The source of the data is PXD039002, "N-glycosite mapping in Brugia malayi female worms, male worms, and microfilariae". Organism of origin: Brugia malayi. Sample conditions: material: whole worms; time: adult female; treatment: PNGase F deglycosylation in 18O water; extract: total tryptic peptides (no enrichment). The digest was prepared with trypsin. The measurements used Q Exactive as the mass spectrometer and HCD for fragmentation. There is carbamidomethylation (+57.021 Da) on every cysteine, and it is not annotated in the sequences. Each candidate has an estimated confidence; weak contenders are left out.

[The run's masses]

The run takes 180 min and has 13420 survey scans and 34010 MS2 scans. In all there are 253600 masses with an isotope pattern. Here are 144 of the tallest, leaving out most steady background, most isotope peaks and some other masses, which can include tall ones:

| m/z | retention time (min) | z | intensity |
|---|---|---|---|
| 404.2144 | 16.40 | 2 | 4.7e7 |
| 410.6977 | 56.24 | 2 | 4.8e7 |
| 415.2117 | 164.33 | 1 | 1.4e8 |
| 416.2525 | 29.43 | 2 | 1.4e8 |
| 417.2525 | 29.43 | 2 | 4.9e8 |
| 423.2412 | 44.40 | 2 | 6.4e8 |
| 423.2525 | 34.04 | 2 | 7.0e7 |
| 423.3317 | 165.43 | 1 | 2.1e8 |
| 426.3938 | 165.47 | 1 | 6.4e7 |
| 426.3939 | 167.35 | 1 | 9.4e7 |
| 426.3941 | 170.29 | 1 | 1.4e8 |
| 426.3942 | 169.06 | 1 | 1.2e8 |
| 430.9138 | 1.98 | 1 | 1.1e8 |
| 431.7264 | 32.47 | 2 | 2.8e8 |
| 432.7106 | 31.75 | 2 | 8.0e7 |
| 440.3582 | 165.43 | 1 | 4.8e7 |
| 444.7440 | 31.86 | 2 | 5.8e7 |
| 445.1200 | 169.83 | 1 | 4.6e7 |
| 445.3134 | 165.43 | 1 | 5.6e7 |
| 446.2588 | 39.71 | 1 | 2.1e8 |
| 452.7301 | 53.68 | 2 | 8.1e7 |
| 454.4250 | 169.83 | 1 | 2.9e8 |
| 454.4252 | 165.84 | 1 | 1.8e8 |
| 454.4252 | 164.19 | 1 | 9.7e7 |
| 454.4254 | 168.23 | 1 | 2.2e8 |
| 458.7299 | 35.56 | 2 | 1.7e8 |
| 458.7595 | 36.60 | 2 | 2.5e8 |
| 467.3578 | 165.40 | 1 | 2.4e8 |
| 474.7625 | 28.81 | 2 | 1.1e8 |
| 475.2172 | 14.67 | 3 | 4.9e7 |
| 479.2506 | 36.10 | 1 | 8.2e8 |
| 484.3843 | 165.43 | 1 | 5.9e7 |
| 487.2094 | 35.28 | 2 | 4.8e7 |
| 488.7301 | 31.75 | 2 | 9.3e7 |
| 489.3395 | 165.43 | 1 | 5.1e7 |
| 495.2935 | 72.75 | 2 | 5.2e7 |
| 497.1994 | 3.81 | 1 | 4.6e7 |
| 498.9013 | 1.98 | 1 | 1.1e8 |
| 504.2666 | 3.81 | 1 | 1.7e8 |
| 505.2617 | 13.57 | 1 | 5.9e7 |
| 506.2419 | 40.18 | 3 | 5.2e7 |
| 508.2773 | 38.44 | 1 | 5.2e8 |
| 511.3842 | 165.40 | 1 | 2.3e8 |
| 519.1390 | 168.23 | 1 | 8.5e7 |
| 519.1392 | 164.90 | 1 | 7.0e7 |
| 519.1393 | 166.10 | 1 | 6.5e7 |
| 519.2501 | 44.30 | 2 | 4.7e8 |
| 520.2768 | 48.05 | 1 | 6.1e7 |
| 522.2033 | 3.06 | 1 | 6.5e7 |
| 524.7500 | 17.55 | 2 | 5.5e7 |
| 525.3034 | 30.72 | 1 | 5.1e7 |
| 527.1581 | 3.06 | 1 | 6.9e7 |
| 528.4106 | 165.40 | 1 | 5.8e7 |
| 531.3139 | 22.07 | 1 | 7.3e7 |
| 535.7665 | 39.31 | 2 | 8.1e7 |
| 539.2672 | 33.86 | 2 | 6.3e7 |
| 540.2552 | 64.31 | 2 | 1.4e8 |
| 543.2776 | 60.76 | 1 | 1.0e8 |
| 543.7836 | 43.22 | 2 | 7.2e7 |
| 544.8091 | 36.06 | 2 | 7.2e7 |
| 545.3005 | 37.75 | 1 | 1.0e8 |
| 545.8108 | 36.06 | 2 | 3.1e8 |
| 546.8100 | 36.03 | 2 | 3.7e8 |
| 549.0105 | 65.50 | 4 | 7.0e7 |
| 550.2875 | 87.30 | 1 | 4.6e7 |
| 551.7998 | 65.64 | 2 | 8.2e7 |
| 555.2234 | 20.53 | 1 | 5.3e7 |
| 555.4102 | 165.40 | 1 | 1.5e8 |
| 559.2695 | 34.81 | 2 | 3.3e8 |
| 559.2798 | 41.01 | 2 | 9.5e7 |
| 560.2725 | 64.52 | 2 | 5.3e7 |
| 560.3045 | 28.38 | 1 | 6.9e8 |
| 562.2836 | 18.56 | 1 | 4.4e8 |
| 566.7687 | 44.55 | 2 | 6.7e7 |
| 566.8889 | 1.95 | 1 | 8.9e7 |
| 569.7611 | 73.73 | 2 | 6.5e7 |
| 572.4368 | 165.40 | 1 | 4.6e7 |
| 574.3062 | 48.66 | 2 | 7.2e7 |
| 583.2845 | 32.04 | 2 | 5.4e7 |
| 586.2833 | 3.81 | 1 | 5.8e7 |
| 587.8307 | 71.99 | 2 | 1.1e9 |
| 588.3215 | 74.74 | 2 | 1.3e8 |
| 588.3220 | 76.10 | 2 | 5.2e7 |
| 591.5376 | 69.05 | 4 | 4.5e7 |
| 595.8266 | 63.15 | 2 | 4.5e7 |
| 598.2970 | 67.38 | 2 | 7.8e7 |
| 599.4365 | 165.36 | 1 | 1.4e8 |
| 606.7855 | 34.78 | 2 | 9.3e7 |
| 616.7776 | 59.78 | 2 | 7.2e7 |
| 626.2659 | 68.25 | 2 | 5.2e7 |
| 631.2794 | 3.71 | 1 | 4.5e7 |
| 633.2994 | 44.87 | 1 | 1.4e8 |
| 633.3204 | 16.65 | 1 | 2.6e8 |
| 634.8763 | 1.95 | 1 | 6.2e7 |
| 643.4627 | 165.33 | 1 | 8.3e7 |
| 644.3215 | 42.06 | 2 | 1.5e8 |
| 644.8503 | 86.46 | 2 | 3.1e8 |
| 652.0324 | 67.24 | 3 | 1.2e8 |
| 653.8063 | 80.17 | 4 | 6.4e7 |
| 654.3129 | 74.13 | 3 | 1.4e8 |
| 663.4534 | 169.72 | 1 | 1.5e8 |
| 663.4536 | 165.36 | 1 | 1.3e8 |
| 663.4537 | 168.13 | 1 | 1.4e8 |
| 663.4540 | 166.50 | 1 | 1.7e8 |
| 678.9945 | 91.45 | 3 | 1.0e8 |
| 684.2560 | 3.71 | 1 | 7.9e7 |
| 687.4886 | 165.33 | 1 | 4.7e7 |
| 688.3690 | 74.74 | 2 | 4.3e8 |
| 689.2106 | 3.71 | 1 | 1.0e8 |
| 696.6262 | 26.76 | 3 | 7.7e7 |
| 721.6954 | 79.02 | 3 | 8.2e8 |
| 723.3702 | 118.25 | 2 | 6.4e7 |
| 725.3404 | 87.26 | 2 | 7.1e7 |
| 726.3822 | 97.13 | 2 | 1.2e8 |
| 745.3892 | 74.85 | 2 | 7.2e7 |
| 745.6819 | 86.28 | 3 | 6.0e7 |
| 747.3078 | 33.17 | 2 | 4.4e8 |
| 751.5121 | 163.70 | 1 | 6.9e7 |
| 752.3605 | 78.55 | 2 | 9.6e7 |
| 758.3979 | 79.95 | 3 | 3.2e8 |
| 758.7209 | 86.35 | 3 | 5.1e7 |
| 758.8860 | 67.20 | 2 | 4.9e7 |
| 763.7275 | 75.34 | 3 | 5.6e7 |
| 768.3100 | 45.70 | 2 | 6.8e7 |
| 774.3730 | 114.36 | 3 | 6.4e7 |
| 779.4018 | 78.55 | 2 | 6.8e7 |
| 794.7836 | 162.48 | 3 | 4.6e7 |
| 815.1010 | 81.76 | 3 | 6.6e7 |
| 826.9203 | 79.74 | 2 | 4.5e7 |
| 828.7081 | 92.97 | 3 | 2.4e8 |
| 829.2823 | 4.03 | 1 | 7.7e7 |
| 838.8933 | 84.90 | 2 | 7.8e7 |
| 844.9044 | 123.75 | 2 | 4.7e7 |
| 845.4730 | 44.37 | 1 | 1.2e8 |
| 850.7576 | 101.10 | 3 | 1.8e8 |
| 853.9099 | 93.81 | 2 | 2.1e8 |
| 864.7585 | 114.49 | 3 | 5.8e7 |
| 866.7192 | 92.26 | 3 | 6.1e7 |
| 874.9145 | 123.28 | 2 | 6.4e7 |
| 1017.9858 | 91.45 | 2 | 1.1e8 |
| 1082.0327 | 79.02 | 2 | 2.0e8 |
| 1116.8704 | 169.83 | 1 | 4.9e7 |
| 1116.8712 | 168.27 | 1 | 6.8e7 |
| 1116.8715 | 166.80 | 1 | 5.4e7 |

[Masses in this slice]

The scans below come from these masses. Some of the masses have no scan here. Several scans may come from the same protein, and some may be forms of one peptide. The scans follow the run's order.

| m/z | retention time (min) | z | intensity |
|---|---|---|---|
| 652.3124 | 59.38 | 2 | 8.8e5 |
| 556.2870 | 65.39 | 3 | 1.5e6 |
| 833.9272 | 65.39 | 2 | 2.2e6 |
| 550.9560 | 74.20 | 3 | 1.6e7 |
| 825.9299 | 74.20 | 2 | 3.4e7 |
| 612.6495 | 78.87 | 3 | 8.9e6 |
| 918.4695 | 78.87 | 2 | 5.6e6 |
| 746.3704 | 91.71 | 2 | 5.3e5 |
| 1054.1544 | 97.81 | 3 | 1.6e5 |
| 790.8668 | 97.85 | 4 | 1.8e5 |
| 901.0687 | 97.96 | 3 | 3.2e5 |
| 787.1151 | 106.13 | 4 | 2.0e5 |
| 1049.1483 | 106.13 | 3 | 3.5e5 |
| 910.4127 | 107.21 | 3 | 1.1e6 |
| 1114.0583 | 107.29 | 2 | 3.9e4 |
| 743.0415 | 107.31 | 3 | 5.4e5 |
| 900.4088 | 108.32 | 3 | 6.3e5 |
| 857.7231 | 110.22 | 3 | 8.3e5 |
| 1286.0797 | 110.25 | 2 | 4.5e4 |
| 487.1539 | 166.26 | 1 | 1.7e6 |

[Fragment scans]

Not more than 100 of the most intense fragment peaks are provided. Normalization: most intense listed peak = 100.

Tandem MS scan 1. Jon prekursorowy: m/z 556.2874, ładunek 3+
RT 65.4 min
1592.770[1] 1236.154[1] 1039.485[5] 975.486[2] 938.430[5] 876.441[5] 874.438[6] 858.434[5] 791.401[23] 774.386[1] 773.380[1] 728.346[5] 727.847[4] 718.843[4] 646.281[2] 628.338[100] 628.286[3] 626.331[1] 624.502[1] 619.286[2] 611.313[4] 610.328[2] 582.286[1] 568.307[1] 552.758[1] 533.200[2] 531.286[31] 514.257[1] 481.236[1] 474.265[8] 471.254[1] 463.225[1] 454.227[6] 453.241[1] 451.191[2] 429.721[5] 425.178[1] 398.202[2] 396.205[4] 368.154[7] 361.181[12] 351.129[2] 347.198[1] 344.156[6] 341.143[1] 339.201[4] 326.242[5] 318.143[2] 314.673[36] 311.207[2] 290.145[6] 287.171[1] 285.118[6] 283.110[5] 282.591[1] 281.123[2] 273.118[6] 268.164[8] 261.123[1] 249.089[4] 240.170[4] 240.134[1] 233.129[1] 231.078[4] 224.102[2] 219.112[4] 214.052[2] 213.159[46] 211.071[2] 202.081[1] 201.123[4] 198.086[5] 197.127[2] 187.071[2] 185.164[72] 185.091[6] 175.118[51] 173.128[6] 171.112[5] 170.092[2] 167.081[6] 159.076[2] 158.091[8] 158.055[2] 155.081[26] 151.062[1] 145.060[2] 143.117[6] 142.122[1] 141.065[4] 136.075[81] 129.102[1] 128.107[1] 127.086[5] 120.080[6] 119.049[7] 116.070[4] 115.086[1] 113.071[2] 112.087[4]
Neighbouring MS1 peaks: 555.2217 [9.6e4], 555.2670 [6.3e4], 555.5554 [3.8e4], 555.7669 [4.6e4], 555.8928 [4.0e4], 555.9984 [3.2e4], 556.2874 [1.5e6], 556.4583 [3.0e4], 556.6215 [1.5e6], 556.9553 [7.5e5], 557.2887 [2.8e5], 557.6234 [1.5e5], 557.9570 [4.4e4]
Matched peaks:
m/z 175.118: y1 +R
m/z 290.145: y2 +D
m/z 361.181: y3 +A
m/z 474.265: y4 +I
m/z 531.286: y5 +G
m/z 628.338: y6 +P
m/z 314.673: y6++
m/z 791.401: y7 +Y
m/z 396.205: y7++
m/z 938.430: y8 +M(ox)
m/z 1039.485: y9 +T
m/z 727.847: y14++
m/z 213.159: b2 +IV
m/z 326.242: b3 +L
m/z 876.441: b9
m/z 158.091: y1-NH3
m/z 273.118: y2-NH3
m/z 344.156: y3-NH3
m/z 514.257: y5-NH3
m/z 610.328: y6-H2O
m/z 611.313: y6-NH3
m/z 874.438: y8-CH4SO
m/z 975.486: y9-CH4SO
m/z 718.843: y14-H2O++
m/z 858.434: b9-H2O
m/z 185.164: a2
m/z 127.086: PG-CO internal
m/z 141.065: GT-H2O internal
m/z 143.117: GI-CO internal
m/z 145.060: SG internal
m/z 155.081: PG internal
m/z 159.076: GT internal
m/z 171.112: GI internal
m/z 173.128: LS-CO internal
m/z 187.071: AD internal
m/z 201.123: LS internal
m/z 202.081: SGG internal
m/z 231.078: TM(ox)-H2O internal
m/z 233.129: YP-CO internal
m/z 249.089: TM(ox) internal
m/z 261.123: YP internal
m/z 268.164: PGI internal
m/z 318.143: YPG internal
m/z 339.201: PGIA internal
m/z 454.227: PGIAD internal
m/z 112.087: Imm-R-NH3
m/z 136.075: Imm-Y
m/z 728.346: y14++ 13C
Candidate: IVLSGGTTM(ox)YPGIADR
Chance of being right: 99%

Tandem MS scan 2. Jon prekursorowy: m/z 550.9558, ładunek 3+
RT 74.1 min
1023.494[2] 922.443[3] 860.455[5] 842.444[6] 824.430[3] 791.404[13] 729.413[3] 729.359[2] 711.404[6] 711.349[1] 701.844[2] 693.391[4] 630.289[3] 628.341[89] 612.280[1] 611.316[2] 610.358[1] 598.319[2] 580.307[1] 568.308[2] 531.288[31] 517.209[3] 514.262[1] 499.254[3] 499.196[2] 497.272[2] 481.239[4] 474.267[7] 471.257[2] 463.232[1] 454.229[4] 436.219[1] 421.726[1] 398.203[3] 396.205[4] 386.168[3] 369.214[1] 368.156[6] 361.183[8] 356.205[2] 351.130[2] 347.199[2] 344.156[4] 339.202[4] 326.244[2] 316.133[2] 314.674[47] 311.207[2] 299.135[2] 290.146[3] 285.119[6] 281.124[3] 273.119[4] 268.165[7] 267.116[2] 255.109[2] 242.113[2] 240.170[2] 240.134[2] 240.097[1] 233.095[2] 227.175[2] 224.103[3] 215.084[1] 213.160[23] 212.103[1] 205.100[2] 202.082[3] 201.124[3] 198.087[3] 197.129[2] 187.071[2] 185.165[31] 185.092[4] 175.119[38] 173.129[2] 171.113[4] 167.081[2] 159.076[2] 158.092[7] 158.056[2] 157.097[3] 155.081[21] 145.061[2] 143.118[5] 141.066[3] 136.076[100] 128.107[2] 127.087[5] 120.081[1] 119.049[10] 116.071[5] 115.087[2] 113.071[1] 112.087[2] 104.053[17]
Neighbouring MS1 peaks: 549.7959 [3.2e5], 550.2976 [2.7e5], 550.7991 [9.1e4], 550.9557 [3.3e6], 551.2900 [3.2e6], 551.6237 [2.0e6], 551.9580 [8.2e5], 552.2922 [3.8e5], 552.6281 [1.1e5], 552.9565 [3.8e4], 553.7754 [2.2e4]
Against scan 1, the neutral mass is about 15.99 Da lighter. Recurring here: scan 1's y2, y3, y4, y5, y6, y6++, y7 and y7++. Moved by the same mass: that scan's b9 to 860.455, y8 to 922.443, y9 to 1023.494.
Matched peaks:
m/z 175.119: y1 +R
m/z 290.146: y2 +D
m/z 361.183: y3 +A
m/z 474.267: y4 +I
m/z 531.288: y5 +G
m/z 628.341: y6 +P
m/z 314.674: y6++
m/z 791.404: y7 +Y
m/z 396.205: y7++
m/z 922.443: y8 +M
m/z 1023.494: y9 +T
m/z 213.160: b2 +IV
m/z 326.244: b3 +L
m/z 729.413: b8
m/z 860.455: b9 +M
m/z 158.092: y1-NH3
m/z 273.119: y2-NH3
m/z 344.156: y3-NH3
m/z 514.262: y5-NH3
m/z 611.316: y6-NH3
m/z 610.358: b7-H2O
m/z 711.404: b8-H2O
m/z 842.444: b9-H2O
m/z 185.165: a2
m/z 127.087: PG-CO internal
m/z 141.066: GT-H2O internal
m/z 143.118: GI-CO internal
m/z 145.061: SG internal
m/z 155.081: PG internal
m/z 159.076: GT internal
m/z 171.113: GI internal
m/z 173.129: LS-CO internal
m/z 187.071: AD internal
m/z 201.124: LS internal
m/z 202.082: SGG internal
m/z 205.100: TM-CO internal
m/z 215.084: TM-H2O internal
m/z 233.095: TM internal
m/z 268.165: PGI internal
m/z 339.202: PGIA internal
m/z 454.229: PGIAD internal
m/z 104.053: Imm-M
m/z 112.087: Imm-R-NH3
m/z 136.076: Imm-Y
Candidate: IVLSGGTTMYPGIADR
Chance of being right: 99%

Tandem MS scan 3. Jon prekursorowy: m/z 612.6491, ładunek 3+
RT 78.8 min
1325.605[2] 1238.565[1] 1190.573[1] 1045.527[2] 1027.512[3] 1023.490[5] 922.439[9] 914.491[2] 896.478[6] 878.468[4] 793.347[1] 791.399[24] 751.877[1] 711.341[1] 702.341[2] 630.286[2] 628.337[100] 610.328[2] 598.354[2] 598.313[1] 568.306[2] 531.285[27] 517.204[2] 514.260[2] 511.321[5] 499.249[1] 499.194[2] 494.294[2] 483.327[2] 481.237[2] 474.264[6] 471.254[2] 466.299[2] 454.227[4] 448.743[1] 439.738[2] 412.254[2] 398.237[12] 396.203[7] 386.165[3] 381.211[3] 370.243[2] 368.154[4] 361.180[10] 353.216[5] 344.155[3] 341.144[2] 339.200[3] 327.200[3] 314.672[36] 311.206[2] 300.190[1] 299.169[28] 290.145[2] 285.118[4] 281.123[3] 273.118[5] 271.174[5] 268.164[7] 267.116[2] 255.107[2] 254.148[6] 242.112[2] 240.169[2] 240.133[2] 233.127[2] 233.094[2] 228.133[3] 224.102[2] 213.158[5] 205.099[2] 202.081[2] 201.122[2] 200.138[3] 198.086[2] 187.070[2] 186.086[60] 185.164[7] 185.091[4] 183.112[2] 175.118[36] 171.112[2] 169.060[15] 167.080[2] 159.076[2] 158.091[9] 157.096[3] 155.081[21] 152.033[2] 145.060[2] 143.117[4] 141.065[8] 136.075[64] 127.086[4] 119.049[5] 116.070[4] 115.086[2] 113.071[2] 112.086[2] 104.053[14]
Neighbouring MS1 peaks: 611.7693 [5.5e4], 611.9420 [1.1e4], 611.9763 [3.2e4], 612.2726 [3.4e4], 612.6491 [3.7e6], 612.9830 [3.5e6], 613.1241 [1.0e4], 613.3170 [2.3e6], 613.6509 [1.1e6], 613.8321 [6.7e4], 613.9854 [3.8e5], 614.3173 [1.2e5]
Against scan 2, the neutral mass is about 185.08 Da heavier. The peaks in common include scan 2's y4, y5, y6, y6++, y7, y7++, y8 and y9. Shifted by that mass: scan 2's b2 to 398.237 (b4 here), b3 to 511.321 (b5 here), b8 to 914.491 (b10 here), b9 to 1045.527 (b11 here).
Matched peaks:
m/z 175.118: y1 +R
m/z 290.145: y2 +D
m/z 361.180: y3 +A
m/z 474.264: y4 +I
m/z 531.285: y5 +G
m/z 628.337: y6 +P
m/z 314.672: y6++
m/z 791.399: y7 +Y
m/z 396.203: y7++
m/z 922.439: y8 +M
m/z 1023.490: y9 +T
m/z 1238.565: y12 +GGT
m/z 1325.605: y13 +S
m/z 186.086: b2 +AN
m/z 299.169: b3 +I
m/z 398.237: b4 +V
m/z 511.321: b5 +L
m/z 598.354: b6 +S
m/z 914.491: b10
m/z 1045.527: b11 +M
m/z 273.118: y2-NH3
m/z 344.155: y3-NH3
m/z 514.260: y5-NH3
m/z 610.328: y6-H2O
m/z 711.341: y14-NH3++
m/z 169.060: b2-NH3
m/z 381.211: b4-NH3
m/z 494.294: b5-NH3
m/z 896.478: b10-H2O
m/z 1027.512: b11-H2O
m/z 1190.573: b12-H2O
m/z 158.091: a2
m/z 271.174: a3
m/z 370.243: a4
m/z 483.327: a5
m/z 127.086: PG-CO internal
m/z 141.065: GT-H2O internal
m/z 143.117: GI-CO internal
m/z 145.060: SG internal
m/z 155.081: PG internal
m/z 159.076: GT internal
m/z 171.112: GI internal
m/z 183.112: LS-H2O internal
m/z 185.164: IV-CO internal
m/z 187.070: AD internal
m/z 200.138: NI-CO internal
m/z 201.122: LS internal
m/z 202.081: SGG internal
m/z 205.099: TM-CO internal
m/z 213.158: IV internal
m/z 228.133: NI internal
m/z 233.094: TM internal
m/z 268.164: PGI internal
m/z 300.190: VLS internal
m/z 327.200: NIV internal
m/z 339.200: PGIA internal
m/z 454.227: PGIAD internal
m/z 104.053: Imm-M
m/z 112.086: Imm-R-NH3
m/z 136.075: Imm-Y
Candidate: ANIVLSGGTTMYPGIADR
Chance of being right: 99%

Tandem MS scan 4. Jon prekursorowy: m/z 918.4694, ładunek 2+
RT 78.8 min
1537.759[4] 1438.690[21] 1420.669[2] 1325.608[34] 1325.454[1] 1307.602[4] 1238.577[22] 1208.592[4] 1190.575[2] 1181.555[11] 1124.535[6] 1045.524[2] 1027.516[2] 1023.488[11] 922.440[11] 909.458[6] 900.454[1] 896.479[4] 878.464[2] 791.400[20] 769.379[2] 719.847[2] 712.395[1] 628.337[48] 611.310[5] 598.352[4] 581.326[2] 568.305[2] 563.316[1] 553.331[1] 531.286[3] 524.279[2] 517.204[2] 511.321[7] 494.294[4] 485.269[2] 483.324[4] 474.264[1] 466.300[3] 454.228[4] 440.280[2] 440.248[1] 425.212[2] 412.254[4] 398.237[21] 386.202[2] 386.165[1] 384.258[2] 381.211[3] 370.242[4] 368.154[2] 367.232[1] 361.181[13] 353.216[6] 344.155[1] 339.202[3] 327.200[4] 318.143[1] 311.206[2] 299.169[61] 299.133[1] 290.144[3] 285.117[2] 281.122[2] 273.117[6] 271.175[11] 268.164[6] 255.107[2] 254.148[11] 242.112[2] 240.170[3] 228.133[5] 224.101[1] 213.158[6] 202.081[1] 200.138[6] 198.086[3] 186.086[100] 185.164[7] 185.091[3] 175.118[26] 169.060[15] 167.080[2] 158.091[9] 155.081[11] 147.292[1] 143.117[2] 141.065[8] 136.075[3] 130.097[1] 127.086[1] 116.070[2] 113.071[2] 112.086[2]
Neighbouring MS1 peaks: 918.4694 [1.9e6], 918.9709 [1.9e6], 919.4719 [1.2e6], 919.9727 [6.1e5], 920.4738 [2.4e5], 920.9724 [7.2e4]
Same neutral mass as scan 3, in a different charge state and at about the same time. Recurring here: that scan's y4, y5, y6, y7, y8, y9, y12 and y13.
Matched peaks:
m/z 175.118: y1 +R
m/z 290.144: y2 +D
m/z 361.181: y3 +A
m/z 474.264: y4 +I
m/z 531.286: y5 +G
m/z 628.337: y6 +P
m/z 791.400: y7 +Y
m/z 922.440: y8 +M
m/z 1023.488: y9 +T
m/z 1124.535: y10 +T
m/z 1181.555: y11 +G
m/z 1238.577: y12 +G
m/z 1325.608: y13 +S
m/z 1438.690: y14 +L
m/z 719.847: y14++
m/z 1537.759: y15 +V
m/z 769.379: y15++
m/z 186.086: b2 +AN
m/z 299.169: b3 +I
m/z 398.237: b4 +V
m/z 511.321: b5 +L
m/z 598.352: b6 +S
m/z 712.395: b8 +GG
m/z 1045.524: b11 +TTM
m/z 1208.592: b12 +Y
m/z 273.117: y2-NH3
m/z 344.155: y3-NH3
m/z 611.310: y6-NH3
m/z 1307.602: y13-H2O
m/z 1420.669: y14-H2O
m/z 169.060: b2-NH3
m/z 381.211: b4-NH3
m/z 494.294: b5-NH3
m/z 581.326: b6-NH3
m/z 896.479: b10-H2O
m/z 1027.516: b11-H2O
m/z 1190.575: b12-H2O
m/z 158.091: a2
m/z 271.175: a3
m/z 370.242: a4
m/z 483.324: a5
m/z 909.458: precursor-H2O++
m/z 127.086: PG-CO internal
m/z 155.081: PG internal
m/z 185.164: IV-CO internal
m/z 200.138: NI-CO internal
m/z 202.081: SGG internal
m/z 213.158: IV internal
m/z 228.133: NI internal
m/z 268.164: PGI internal
m/z 318.143: YPG internal
m/z 327.200: NIV internal
m/z 339.202: PGIA internal
m/z 454.228: PGIAD internal
m/z 112.086: Imm-R-NH3
m/z 136.075: Imm-Y
Candidate: ANIVLSGGTTMYPGIADR
Chance of being right: 99%

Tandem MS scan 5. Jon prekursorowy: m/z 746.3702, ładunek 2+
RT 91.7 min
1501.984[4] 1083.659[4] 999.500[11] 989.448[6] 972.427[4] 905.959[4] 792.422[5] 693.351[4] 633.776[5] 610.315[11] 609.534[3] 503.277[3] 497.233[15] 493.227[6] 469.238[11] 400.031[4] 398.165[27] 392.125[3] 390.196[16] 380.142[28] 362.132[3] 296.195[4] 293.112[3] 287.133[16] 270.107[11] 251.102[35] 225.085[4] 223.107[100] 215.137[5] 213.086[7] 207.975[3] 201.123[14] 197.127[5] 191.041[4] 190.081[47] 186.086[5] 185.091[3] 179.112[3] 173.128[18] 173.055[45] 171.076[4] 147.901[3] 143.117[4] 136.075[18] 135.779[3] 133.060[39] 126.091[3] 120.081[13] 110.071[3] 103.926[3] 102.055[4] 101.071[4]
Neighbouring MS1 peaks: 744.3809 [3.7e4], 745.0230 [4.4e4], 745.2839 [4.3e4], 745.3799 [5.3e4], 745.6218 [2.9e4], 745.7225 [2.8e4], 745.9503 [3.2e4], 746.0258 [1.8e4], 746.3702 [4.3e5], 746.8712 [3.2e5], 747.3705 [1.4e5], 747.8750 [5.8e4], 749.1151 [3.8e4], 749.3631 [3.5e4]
Matched peaks:
m/z 133.060: y1 +N
m/z 190.081: y2 +G
m/z 390.196: y4 +TV
m/z 503.277: y5 +I
m/z 999.500: y10
m/z 251.102: b2 +SY
m/z 380.142: b3 +E
m/z 493.227: b4 +L
m/z 989.448: b9
m/z 173.055: y2-NH3
m/z 362.132: b3-H2O
m/z 972.427: b9-NH3
m/z 223.107: a2
m/z 173.128: TV-CO internal
m/z 185.091: PD-CO internal
m/z 186.086: GQ internal
m/z 197.127: IT-H2O internal
m/z 201.123: TV internal
m/z 213.086: PD internal
m/z 215.137: IT internal
m/z 270.107: PDG internal
m/z 293.112: YE internal
m/z 398.165: PDGQ internal
m/z 497.233: PDGQV internal
m/z 610.315: PDGQVI internal
m/z 101.071: Imm-Q
m/z 102.055: Imm-E
m/z 136.075: Imm-Y
Candidate: SYELPDGQVITVGN
Chance of being right: 99%

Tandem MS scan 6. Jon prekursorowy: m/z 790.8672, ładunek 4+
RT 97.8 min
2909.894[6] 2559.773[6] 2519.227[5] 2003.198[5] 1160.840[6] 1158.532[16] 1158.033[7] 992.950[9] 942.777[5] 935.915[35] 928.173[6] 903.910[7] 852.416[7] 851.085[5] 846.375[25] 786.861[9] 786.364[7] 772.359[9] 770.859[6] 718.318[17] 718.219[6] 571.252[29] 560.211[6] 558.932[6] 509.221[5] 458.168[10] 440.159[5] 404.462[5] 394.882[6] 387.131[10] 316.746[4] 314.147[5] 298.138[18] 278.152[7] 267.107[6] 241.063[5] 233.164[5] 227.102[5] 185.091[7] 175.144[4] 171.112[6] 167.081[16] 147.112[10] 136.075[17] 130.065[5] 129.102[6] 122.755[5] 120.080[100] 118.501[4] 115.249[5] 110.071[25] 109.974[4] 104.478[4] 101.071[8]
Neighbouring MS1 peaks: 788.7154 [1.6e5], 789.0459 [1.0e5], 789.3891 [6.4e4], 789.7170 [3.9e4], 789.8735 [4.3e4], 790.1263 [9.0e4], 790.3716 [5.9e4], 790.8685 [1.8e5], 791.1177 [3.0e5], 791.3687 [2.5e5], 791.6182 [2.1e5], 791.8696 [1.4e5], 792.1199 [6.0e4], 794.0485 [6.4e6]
Matched peaks:
m/z 147.112: y1 +K
m/z 278.152: y2 +M
m/z 935.915: y17++
m/z 1158.033: y21++
m/z 772.359: y21+++
m/z 387.131: b3 +CPE
m/z 458.168: b4 +A
m/z 571.252: b5 +L
m/z 718.318: b6 +F
m/z 846.375: b7 +Q
m/z 129.102: y1-H2O
m/z 903.910: y17-CH4SO++
m/z 440.159: b4-H2O
m/z 786.364: precursor-H2O++++
m/z 167.081: PS-H2O internal
m/z 171.112: LG internal
m/z 185.091: PS internal
m/z 227.102: PE internal
m/z 267.107: HE internal
m/z 298.138: PEA internal
m/z 101.071: Imm-Q
m/z 110.071: Imm-H
m/z 120.080: Imm-F
m/z 136.075: Imm-Y
m/z 1158.532: y21++ 13C
Candidate: CPEALFQPSFLGM(ox)ESAGIHESTYNSIMK
Chance of being right: 85%
Also possible: CPEALFQPSFLGMESAGIHESTYNSIM(ox)K - 5%

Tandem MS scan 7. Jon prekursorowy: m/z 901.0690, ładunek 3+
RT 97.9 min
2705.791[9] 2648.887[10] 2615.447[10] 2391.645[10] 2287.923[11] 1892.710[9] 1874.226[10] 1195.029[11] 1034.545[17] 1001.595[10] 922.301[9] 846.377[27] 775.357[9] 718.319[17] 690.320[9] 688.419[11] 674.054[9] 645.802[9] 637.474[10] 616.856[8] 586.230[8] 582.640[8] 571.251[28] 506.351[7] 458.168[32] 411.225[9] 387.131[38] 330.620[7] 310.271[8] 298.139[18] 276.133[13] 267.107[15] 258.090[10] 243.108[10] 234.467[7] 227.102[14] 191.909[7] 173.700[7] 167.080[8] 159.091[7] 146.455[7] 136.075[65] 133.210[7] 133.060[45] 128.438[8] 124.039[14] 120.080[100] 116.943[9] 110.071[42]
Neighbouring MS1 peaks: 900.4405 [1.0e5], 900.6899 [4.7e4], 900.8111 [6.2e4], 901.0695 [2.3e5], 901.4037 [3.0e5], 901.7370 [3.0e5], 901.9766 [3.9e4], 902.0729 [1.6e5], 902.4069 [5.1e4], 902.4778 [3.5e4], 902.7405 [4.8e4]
Relative to scan 6, this peptide measures about 459.25 Da lighter. Shared peaks include scan 6's b3, b4, b5, b6 and b7.
Matched peaks:
m/z 133.060: y1 +N
m/z 258.090: b2 +CP
m/z 387.131: b3 +E
m/z 458.168: b4 +A
m/z 571.251: b5 +L
m/z 718.319: b6 +F
m/z 846.377: b7 +Q
m/z 1195.029: b22-NH3++
m/z 690.320: a6
m/z 227.102: PE internal
m/z 267.107: HE internal
m/z 276.133: FQ internal
m/z 298.139: PEA internal
m/z 411.225: PEAL internal
m/z 110.071: Imm-H
m/z 120.080: Imm-F
m/z 136.075: Imm-Y
Candidate: CPEALFQPSFLGM(ox)ESAGIHESTYN
Chance of being right: 70%
Also possible: CPEALFQP(ox)SFLGMESAGIHESTYN - 20%

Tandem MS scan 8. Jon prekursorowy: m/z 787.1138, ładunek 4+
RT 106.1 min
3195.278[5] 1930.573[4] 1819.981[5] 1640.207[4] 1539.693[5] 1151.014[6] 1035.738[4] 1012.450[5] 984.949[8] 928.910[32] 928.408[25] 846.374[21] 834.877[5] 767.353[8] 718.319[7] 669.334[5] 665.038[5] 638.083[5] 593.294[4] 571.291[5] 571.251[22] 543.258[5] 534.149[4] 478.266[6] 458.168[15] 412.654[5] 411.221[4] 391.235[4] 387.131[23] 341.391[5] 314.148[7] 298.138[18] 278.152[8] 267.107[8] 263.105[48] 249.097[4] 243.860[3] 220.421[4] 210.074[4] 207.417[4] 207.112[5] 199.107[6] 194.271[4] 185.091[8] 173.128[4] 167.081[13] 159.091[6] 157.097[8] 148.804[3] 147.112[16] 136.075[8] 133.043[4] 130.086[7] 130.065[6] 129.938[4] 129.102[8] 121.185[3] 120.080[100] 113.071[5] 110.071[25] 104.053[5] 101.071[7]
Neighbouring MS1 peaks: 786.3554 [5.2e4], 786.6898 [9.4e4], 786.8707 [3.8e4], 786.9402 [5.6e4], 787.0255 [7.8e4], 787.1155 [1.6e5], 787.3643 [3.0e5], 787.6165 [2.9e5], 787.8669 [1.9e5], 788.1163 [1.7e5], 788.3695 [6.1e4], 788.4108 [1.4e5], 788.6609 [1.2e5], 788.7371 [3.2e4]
Compared with scan 6, this peptide measures about 15.01 Da lighter. Recurring here: scan 6's b3, b4, b5, b6, b7, y1 and y2. Shifted by that mass, divided by the ion's charge: that scan's y17++ to 928.408, y21+++ to 767.353.
Matched peaks:
m/z 147.112: y1 +K
m/z 278.152: y2 +M
m/z 391.235: y3 +I
m/z 478.266: y4 +S
m/z 593.294: y5 +N(deam)
m/z 928.408: y17++
m/z 984.949: y18++ +L
m/z 767.353: y21+++ +PSF
m/z 387.131: b3 +CPE
m/z 458.168: b4 +A
m/z 571.251: b5 +L
m/z 718.319: b6 +F
m/z 846.374: b7 +Q
m/z 129.102: y1-H2O
m/z 130.086: y1-NH3
m/z 1012.450: b9-H2O
m/z 133.043: a1
m/z 543.258: a5
m/z 157.097: PS-CO internal
m/z 167.081: PS-H2O internal
m/z 185.091: PS internal
m/z 249.097: HE-H2O internal
m/z 267.107: HE internal
m/z 298.138: PEA internal
m/z 411.221: PEAL internal
m/z 101.071: Imm-Q
m/z 104.053: Imm-M
m/z 110.071: Imm-H
m/z 120.080: Imm-F
m/z 136.075: Imm-Y
m/z 928.910: y17++ 13C
Candidate: CPEALFQPSFLGMESAGIHESTYN(deam)SIMK
Chance of being right: 90%

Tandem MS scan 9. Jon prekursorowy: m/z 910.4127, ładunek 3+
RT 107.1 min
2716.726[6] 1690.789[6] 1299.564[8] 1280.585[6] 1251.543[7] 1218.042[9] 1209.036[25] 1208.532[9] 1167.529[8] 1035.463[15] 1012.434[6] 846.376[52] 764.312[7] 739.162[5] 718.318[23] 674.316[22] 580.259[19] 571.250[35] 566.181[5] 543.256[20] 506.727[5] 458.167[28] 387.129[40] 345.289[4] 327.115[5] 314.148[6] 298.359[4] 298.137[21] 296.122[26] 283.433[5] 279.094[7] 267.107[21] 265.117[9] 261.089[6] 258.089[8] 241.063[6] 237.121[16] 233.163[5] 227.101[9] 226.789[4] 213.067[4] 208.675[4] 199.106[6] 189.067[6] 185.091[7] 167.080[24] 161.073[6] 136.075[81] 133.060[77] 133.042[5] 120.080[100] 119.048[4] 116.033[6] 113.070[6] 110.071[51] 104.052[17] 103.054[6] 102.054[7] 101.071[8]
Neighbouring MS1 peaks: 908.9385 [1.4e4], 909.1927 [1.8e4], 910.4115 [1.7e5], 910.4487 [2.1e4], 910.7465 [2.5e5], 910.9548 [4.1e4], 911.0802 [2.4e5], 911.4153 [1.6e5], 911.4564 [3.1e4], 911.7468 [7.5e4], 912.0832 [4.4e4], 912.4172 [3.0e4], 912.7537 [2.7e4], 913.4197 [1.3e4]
Matched peaks:
m/z 133.060: y1 +N
m/z 296.122: y2 +Y
m/z 764.312: y6
m/z 1035.463: y9 +TGI
m/z 1251.543: y11 +ES
m/z 258.089: b2 +CP
m/z 387.129: b3 +E
m/z 458.167: b4 +A
m/z 571.250: b5 +L
m/z 718.318: b6 +F
m/z 846.376: b7 +Q
m/z 116.033: y1-NH3
m/z 279.094: y2-NH3
m/z 1208.532: b22-H2O++
m/z 1209.036: b22-NH3++
m/z 133.042: a1
m/z 543.256: a5
m/z 161.073: GM-CO internal
m/z 167.080: PS-H2O internal
m/z 185.091: PS internal
m/z 189.067: GM internal
m/z 199.106: PE-CO internal
m/z 227.101: PE internal
m/z 237.121: TY-CO internal
m/z 261.089: ME internal
m/z 265.117: TY internal
m/z 267.107: HE internal
m/z 298.137: PEA internal
m/z 101.071: Imm-Q
m/z 102.054: Imm-E
m/z 104.052: Imm-M
m/z 110.071: Imm-H
m/z 120.080: Imm-F
m/z 136.075: Imm-Y
Candidate: CPEALFQPSFLGMESTGIHETTYN
Chance of being right: 90%

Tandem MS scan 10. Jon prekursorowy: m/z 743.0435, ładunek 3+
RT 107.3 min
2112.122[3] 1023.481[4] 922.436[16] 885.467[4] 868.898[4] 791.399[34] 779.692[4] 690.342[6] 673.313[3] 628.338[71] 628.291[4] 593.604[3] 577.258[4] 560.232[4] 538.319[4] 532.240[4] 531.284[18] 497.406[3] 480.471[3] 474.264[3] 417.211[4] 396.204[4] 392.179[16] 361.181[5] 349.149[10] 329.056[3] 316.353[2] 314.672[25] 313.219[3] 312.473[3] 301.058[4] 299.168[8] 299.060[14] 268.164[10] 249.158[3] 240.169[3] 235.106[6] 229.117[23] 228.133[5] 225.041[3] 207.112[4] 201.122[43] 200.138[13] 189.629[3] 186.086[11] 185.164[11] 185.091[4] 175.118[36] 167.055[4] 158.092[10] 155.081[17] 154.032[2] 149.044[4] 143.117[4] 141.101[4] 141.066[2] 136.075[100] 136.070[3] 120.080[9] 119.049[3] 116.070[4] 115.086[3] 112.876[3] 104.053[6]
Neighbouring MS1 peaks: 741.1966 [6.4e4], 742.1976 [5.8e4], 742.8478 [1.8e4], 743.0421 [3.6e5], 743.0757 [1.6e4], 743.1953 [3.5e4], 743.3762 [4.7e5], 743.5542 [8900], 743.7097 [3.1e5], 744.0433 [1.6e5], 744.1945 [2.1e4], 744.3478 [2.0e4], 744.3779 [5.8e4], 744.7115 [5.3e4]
Against scan 3, this peptide measures about 391.18 Da heavier. Recurring here: that scan's y4, y5, y6, y6++, y7, y7++, y8 and y9. Shifted by that mass: that scan's b2 to 577.258 (b5 here), b3 to 690.342 (b6 here).
Matched peaks:
m/z 175.118: y1 +R
m/z 361.181: y3 +AD
m/z 474.264: y4 +I
m/z 531.284: y5 +G
m/z 628.338: y6 +P
m/z 314.672: y6++
m/z 791.399: y7 +Y
m/z 396.204: y7++
m/z 922.436: y8 +M
m/z 1023.481: y9 +T
m/z 229.117: b2 +DL
m/z 392.179: b3 +Y
m/z 577.258: b5 +AN
m/z 690.342: b6 +I
m/z 158.092: y1-NH3
m/z 560.232: b5-NH3
m/z 673.313: b6-NH3
m/z 885.467: b8-NH3
m/z 201.122: a2
m/z 155.081: PG internal
m/z 186.086: AN internal
m/z 200.138: NI-CO internal
m/z 207.112: YA-CO internal
m/z 228.133: NI internal
m/z 235.106: YA internal
m/z 268.164: PGI internal
m/z 299.168: ANI internal
m/z 349.149: YAN internal
m/z 104.053: Imm-M
m/z 136.075: Imm-Y
Candidate: DLYANIVLSGGTTMYPGIADR
Chance of being right: 99%

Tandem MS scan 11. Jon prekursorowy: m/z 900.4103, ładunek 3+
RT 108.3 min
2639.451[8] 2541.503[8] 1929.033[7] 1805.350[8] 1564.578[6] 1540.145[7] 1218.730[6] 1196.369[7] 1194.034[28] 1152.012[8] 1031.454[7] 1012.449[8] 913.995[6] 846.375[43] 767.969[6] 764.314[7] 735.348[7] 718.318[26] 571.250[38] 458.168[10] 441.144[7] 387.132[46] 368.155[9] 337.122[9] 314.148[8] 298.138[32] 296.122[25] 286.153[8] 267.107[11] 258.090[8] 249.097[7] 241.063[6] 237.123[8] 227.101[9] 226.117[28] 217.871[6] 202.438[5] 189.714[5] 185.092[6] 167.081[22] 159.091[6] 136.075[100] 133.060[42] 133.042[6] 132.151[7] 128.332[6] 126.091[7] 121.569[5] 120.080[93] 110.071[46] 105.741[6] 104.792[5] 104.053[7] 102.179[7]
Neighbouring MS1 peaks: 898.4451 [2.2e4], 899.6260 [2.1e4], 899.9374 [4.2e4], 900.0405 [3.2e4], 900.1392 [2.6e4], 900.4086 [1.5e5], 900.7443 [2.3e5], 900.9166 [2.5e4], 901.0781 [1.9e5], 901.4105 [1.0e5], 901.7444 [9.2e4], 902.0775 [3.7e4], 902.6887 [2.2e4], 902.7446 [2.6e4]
Matched peaks:
m/z 133.060: y1 +N
m/z 296.122: y2 +Y
m/z 764.314: y6
m/z 258.090: b2 +CP
m/z 387.132: b3 +E
m/z 458.168: b4 +A
m/z 571.250: b5 +L
m/z 718.318: b6 +F
m/z 846.375: b7 +Q
m/z 1152.012: b21++
m/z 1012.449: b9-H2O
m/z 1194.034: b22-NH3++
m/z 133.042: a1
m/z 167.081: PS-H2O internal
m/z 185.092: PS internal
m/z 226.117: QP internal
m/z 227.101: PE internal
m/z 249.097: HE-H2O internal
m/z 267.107: HE internal
m/z 298.138: PEA internal
m/z 368.155: HET internal
m/z 104.053: Imm-M
m/z 110.071: Imm-H
m/z 120.080: Imm-F
m/z 136.075: Imm-Y
Candidate: CPEALFQPSFLGMESAGIHETTYN
Chance of being right: 90%

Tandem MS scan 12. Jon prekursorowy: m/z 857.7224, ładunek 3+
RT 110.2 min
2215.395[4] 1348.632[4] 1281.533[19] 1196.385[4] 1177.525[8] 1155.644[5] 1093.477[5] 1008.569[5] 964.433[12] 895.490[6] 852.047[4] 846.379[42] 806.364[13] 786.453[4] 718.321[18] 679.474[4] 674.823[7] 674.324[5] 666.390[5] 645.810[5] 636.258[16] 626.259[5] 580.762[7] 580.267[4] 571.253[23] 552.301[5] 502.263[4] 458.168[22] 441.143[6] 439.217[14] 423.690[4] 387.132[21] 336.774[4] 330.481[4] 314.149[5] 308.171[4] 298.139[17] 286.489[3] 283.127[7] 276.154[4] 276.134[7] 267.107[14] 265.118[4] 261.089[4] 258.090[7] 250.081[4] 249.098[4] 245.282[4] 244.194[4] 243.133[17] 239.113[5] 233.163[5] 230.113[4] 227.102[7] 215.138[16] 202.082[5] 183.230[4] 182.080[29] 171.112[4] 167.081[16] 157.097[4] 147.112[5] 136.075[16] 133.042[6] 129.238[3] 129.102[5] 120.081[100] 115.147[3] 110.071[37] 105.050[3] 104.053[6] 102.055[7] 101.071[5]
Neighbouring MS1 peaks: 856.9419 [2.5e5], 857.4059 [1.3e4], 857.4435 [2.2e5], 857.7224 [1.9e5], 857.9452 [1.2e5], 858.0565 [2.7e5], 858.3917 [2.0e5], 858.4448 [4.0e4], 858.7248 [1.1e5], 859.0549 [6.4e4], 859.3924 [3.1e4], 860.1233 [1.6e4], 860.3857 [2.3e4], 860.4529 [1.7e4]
Against scan 8, the neutral mass is about 574.28 Da lighter. Shared peaks include scan 8's b3, b4, b5, b6 and b7.
Matched peaks:
m/z 182.080: y1 +Y
m/z 283.127: y2 +T
m/z 636.258: y5 +HES
m/z 806.364: y7 +GI
m/z 964.433: y9 +SA
m/z 1093.477: y10 +E
m/z 1281.533: y12 +GM
m/z 258.090: b2 +CP
m/z 387.132: b3 +E
m/z 458.168: b4 +A
m/z 571.253: b5 +L
m/z 718.321: b6 +F
m/z 846.379: b7 +Q
m/z 1177.525: b10 +PSF
m/z 265.118: y2-H2O
m/z 133.042: a1
m/z 852.047: precursor-NH3+++
m/z 171.112: LG internal
m/z 227.102: PE internal
m/z 239.113: HE-CO internal
m/z 249.098: HE-H2O internal
m/z 261.089: ME internal
m/z 267.107: HE internal
m/z 276.134: FQ internal
m/z 298.139: PEA internal
m/z 308.171: GIH internal
m/z 502.263: PSFLG internal
m/z 101.071: Imm-Q
m/z 102.055: Imm-E
m/z 104.053: Imm-M
m/z 110.071: Imm-H
m/z 120.081: Imm-F
m/z 136.075: Imm-Y
Candidate: CPEALFQPSFLGMESAGIHESTY
Chance of being right: 99%

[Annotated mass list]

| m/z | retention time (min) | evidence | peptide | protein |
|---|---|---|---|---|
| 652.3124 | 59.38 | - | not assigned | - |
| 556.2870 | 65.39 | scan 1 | IVLSGGTTM(ox)YPGIADR | Actin 1, putative (A0A1P6C3D2) |
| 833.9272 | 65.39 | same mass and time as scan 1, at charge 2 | IVLSGGTTM(ox)YPGIADR | Actin 1, putative (A0A1P6C3D2) |
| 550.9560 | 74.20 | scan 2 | IVLSGGTTMYPGIADR | Actin 1, putative (A0A1P6C3D2) |
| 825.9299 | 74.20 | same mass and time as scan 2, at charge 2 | IVLSGGTTMYPGIADR | Actin 1, putative (A0A1P6C3D2) |
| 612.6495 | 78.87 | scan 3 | ANIVLSGGTTMYPGIADR | Actin 1, putative (A0A1P6C3D2) |
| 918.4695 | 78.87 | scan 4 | ANIVLSGGTTMYPGIADR | Actin 1, putative (A0A1P6C3D2) |
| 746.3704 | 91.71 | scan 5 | SYELPDGQVITVGN | Actin 1, putative (A0A1P6C3D2) |
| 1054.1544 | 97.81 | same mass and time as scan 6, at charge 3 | CPEALFQPSFLGM(ox)ESAGIHESTYNSIMK (site uncertain) | Actin 1, putative (A0A1P6C3D2) |
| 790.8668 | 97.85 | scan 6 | CPEALFQPSFLGM(ox)ESAGIHESTYNSIMK (site uncertain) | Actin 1, putative (A0A1P6C3D2) |
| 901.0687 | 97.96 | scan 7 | CPEALFQPSFLGM(ox)ESAGIHESTYN (site uncertain) | Actin 1, putative (A0A1P6C3D2) |
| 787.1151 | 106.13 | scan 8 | CPEALFQPSFLGMESAGIHESTYN(deam)SIMK | Actin 1, putative (A0A1P6C3D2) |
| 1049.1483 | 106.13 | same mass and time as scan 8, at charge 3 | CPEALFQPSFLGMESAGIHESTYN(deam)SIMK | Actin 1, putative (A0A1P6C3D2) |
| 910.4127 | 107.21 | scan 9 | CPEALFQPSFLGMESTGIHETTYN | a variant or close relative of Actin 1, putative (A0A1P6C3D2) |
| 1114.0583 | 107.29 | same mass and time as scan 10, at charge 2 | DLYANIVLSGGTTMYPGIADR | Actin 1, putative (A0A1P6C3D2) |
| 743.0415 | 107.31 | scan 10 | DLYANIVLSGGTTMYPGIADR | Actin 1, putative (A0A1P6C3D2) |
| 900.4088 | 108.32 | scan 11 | CPEALFQPSFLGMESAGIHETTYN | a variant or close relative of Actin 1, putative (A0A1P6C3D2) |
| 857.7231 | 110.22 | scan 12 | CPEALFQPSFLGMESAGIHESTY | Actin 1, putative (A0A1P6C3D2) |
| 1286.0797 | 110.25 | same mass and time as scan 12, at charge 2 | CPEALFQPSFLGMESAGIHESTY | Actin 1, putative (A0A1P6C3D2) |
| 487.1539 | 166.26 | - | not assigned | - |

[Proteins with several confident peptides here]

- Scans 1, 2, 3, 4, 5, 6, 7, 8, 9, 10, 11 and 12: 9 peptides of Actin 1, putative (Bm9237, A0A1P6C3D2) or of its close relatives.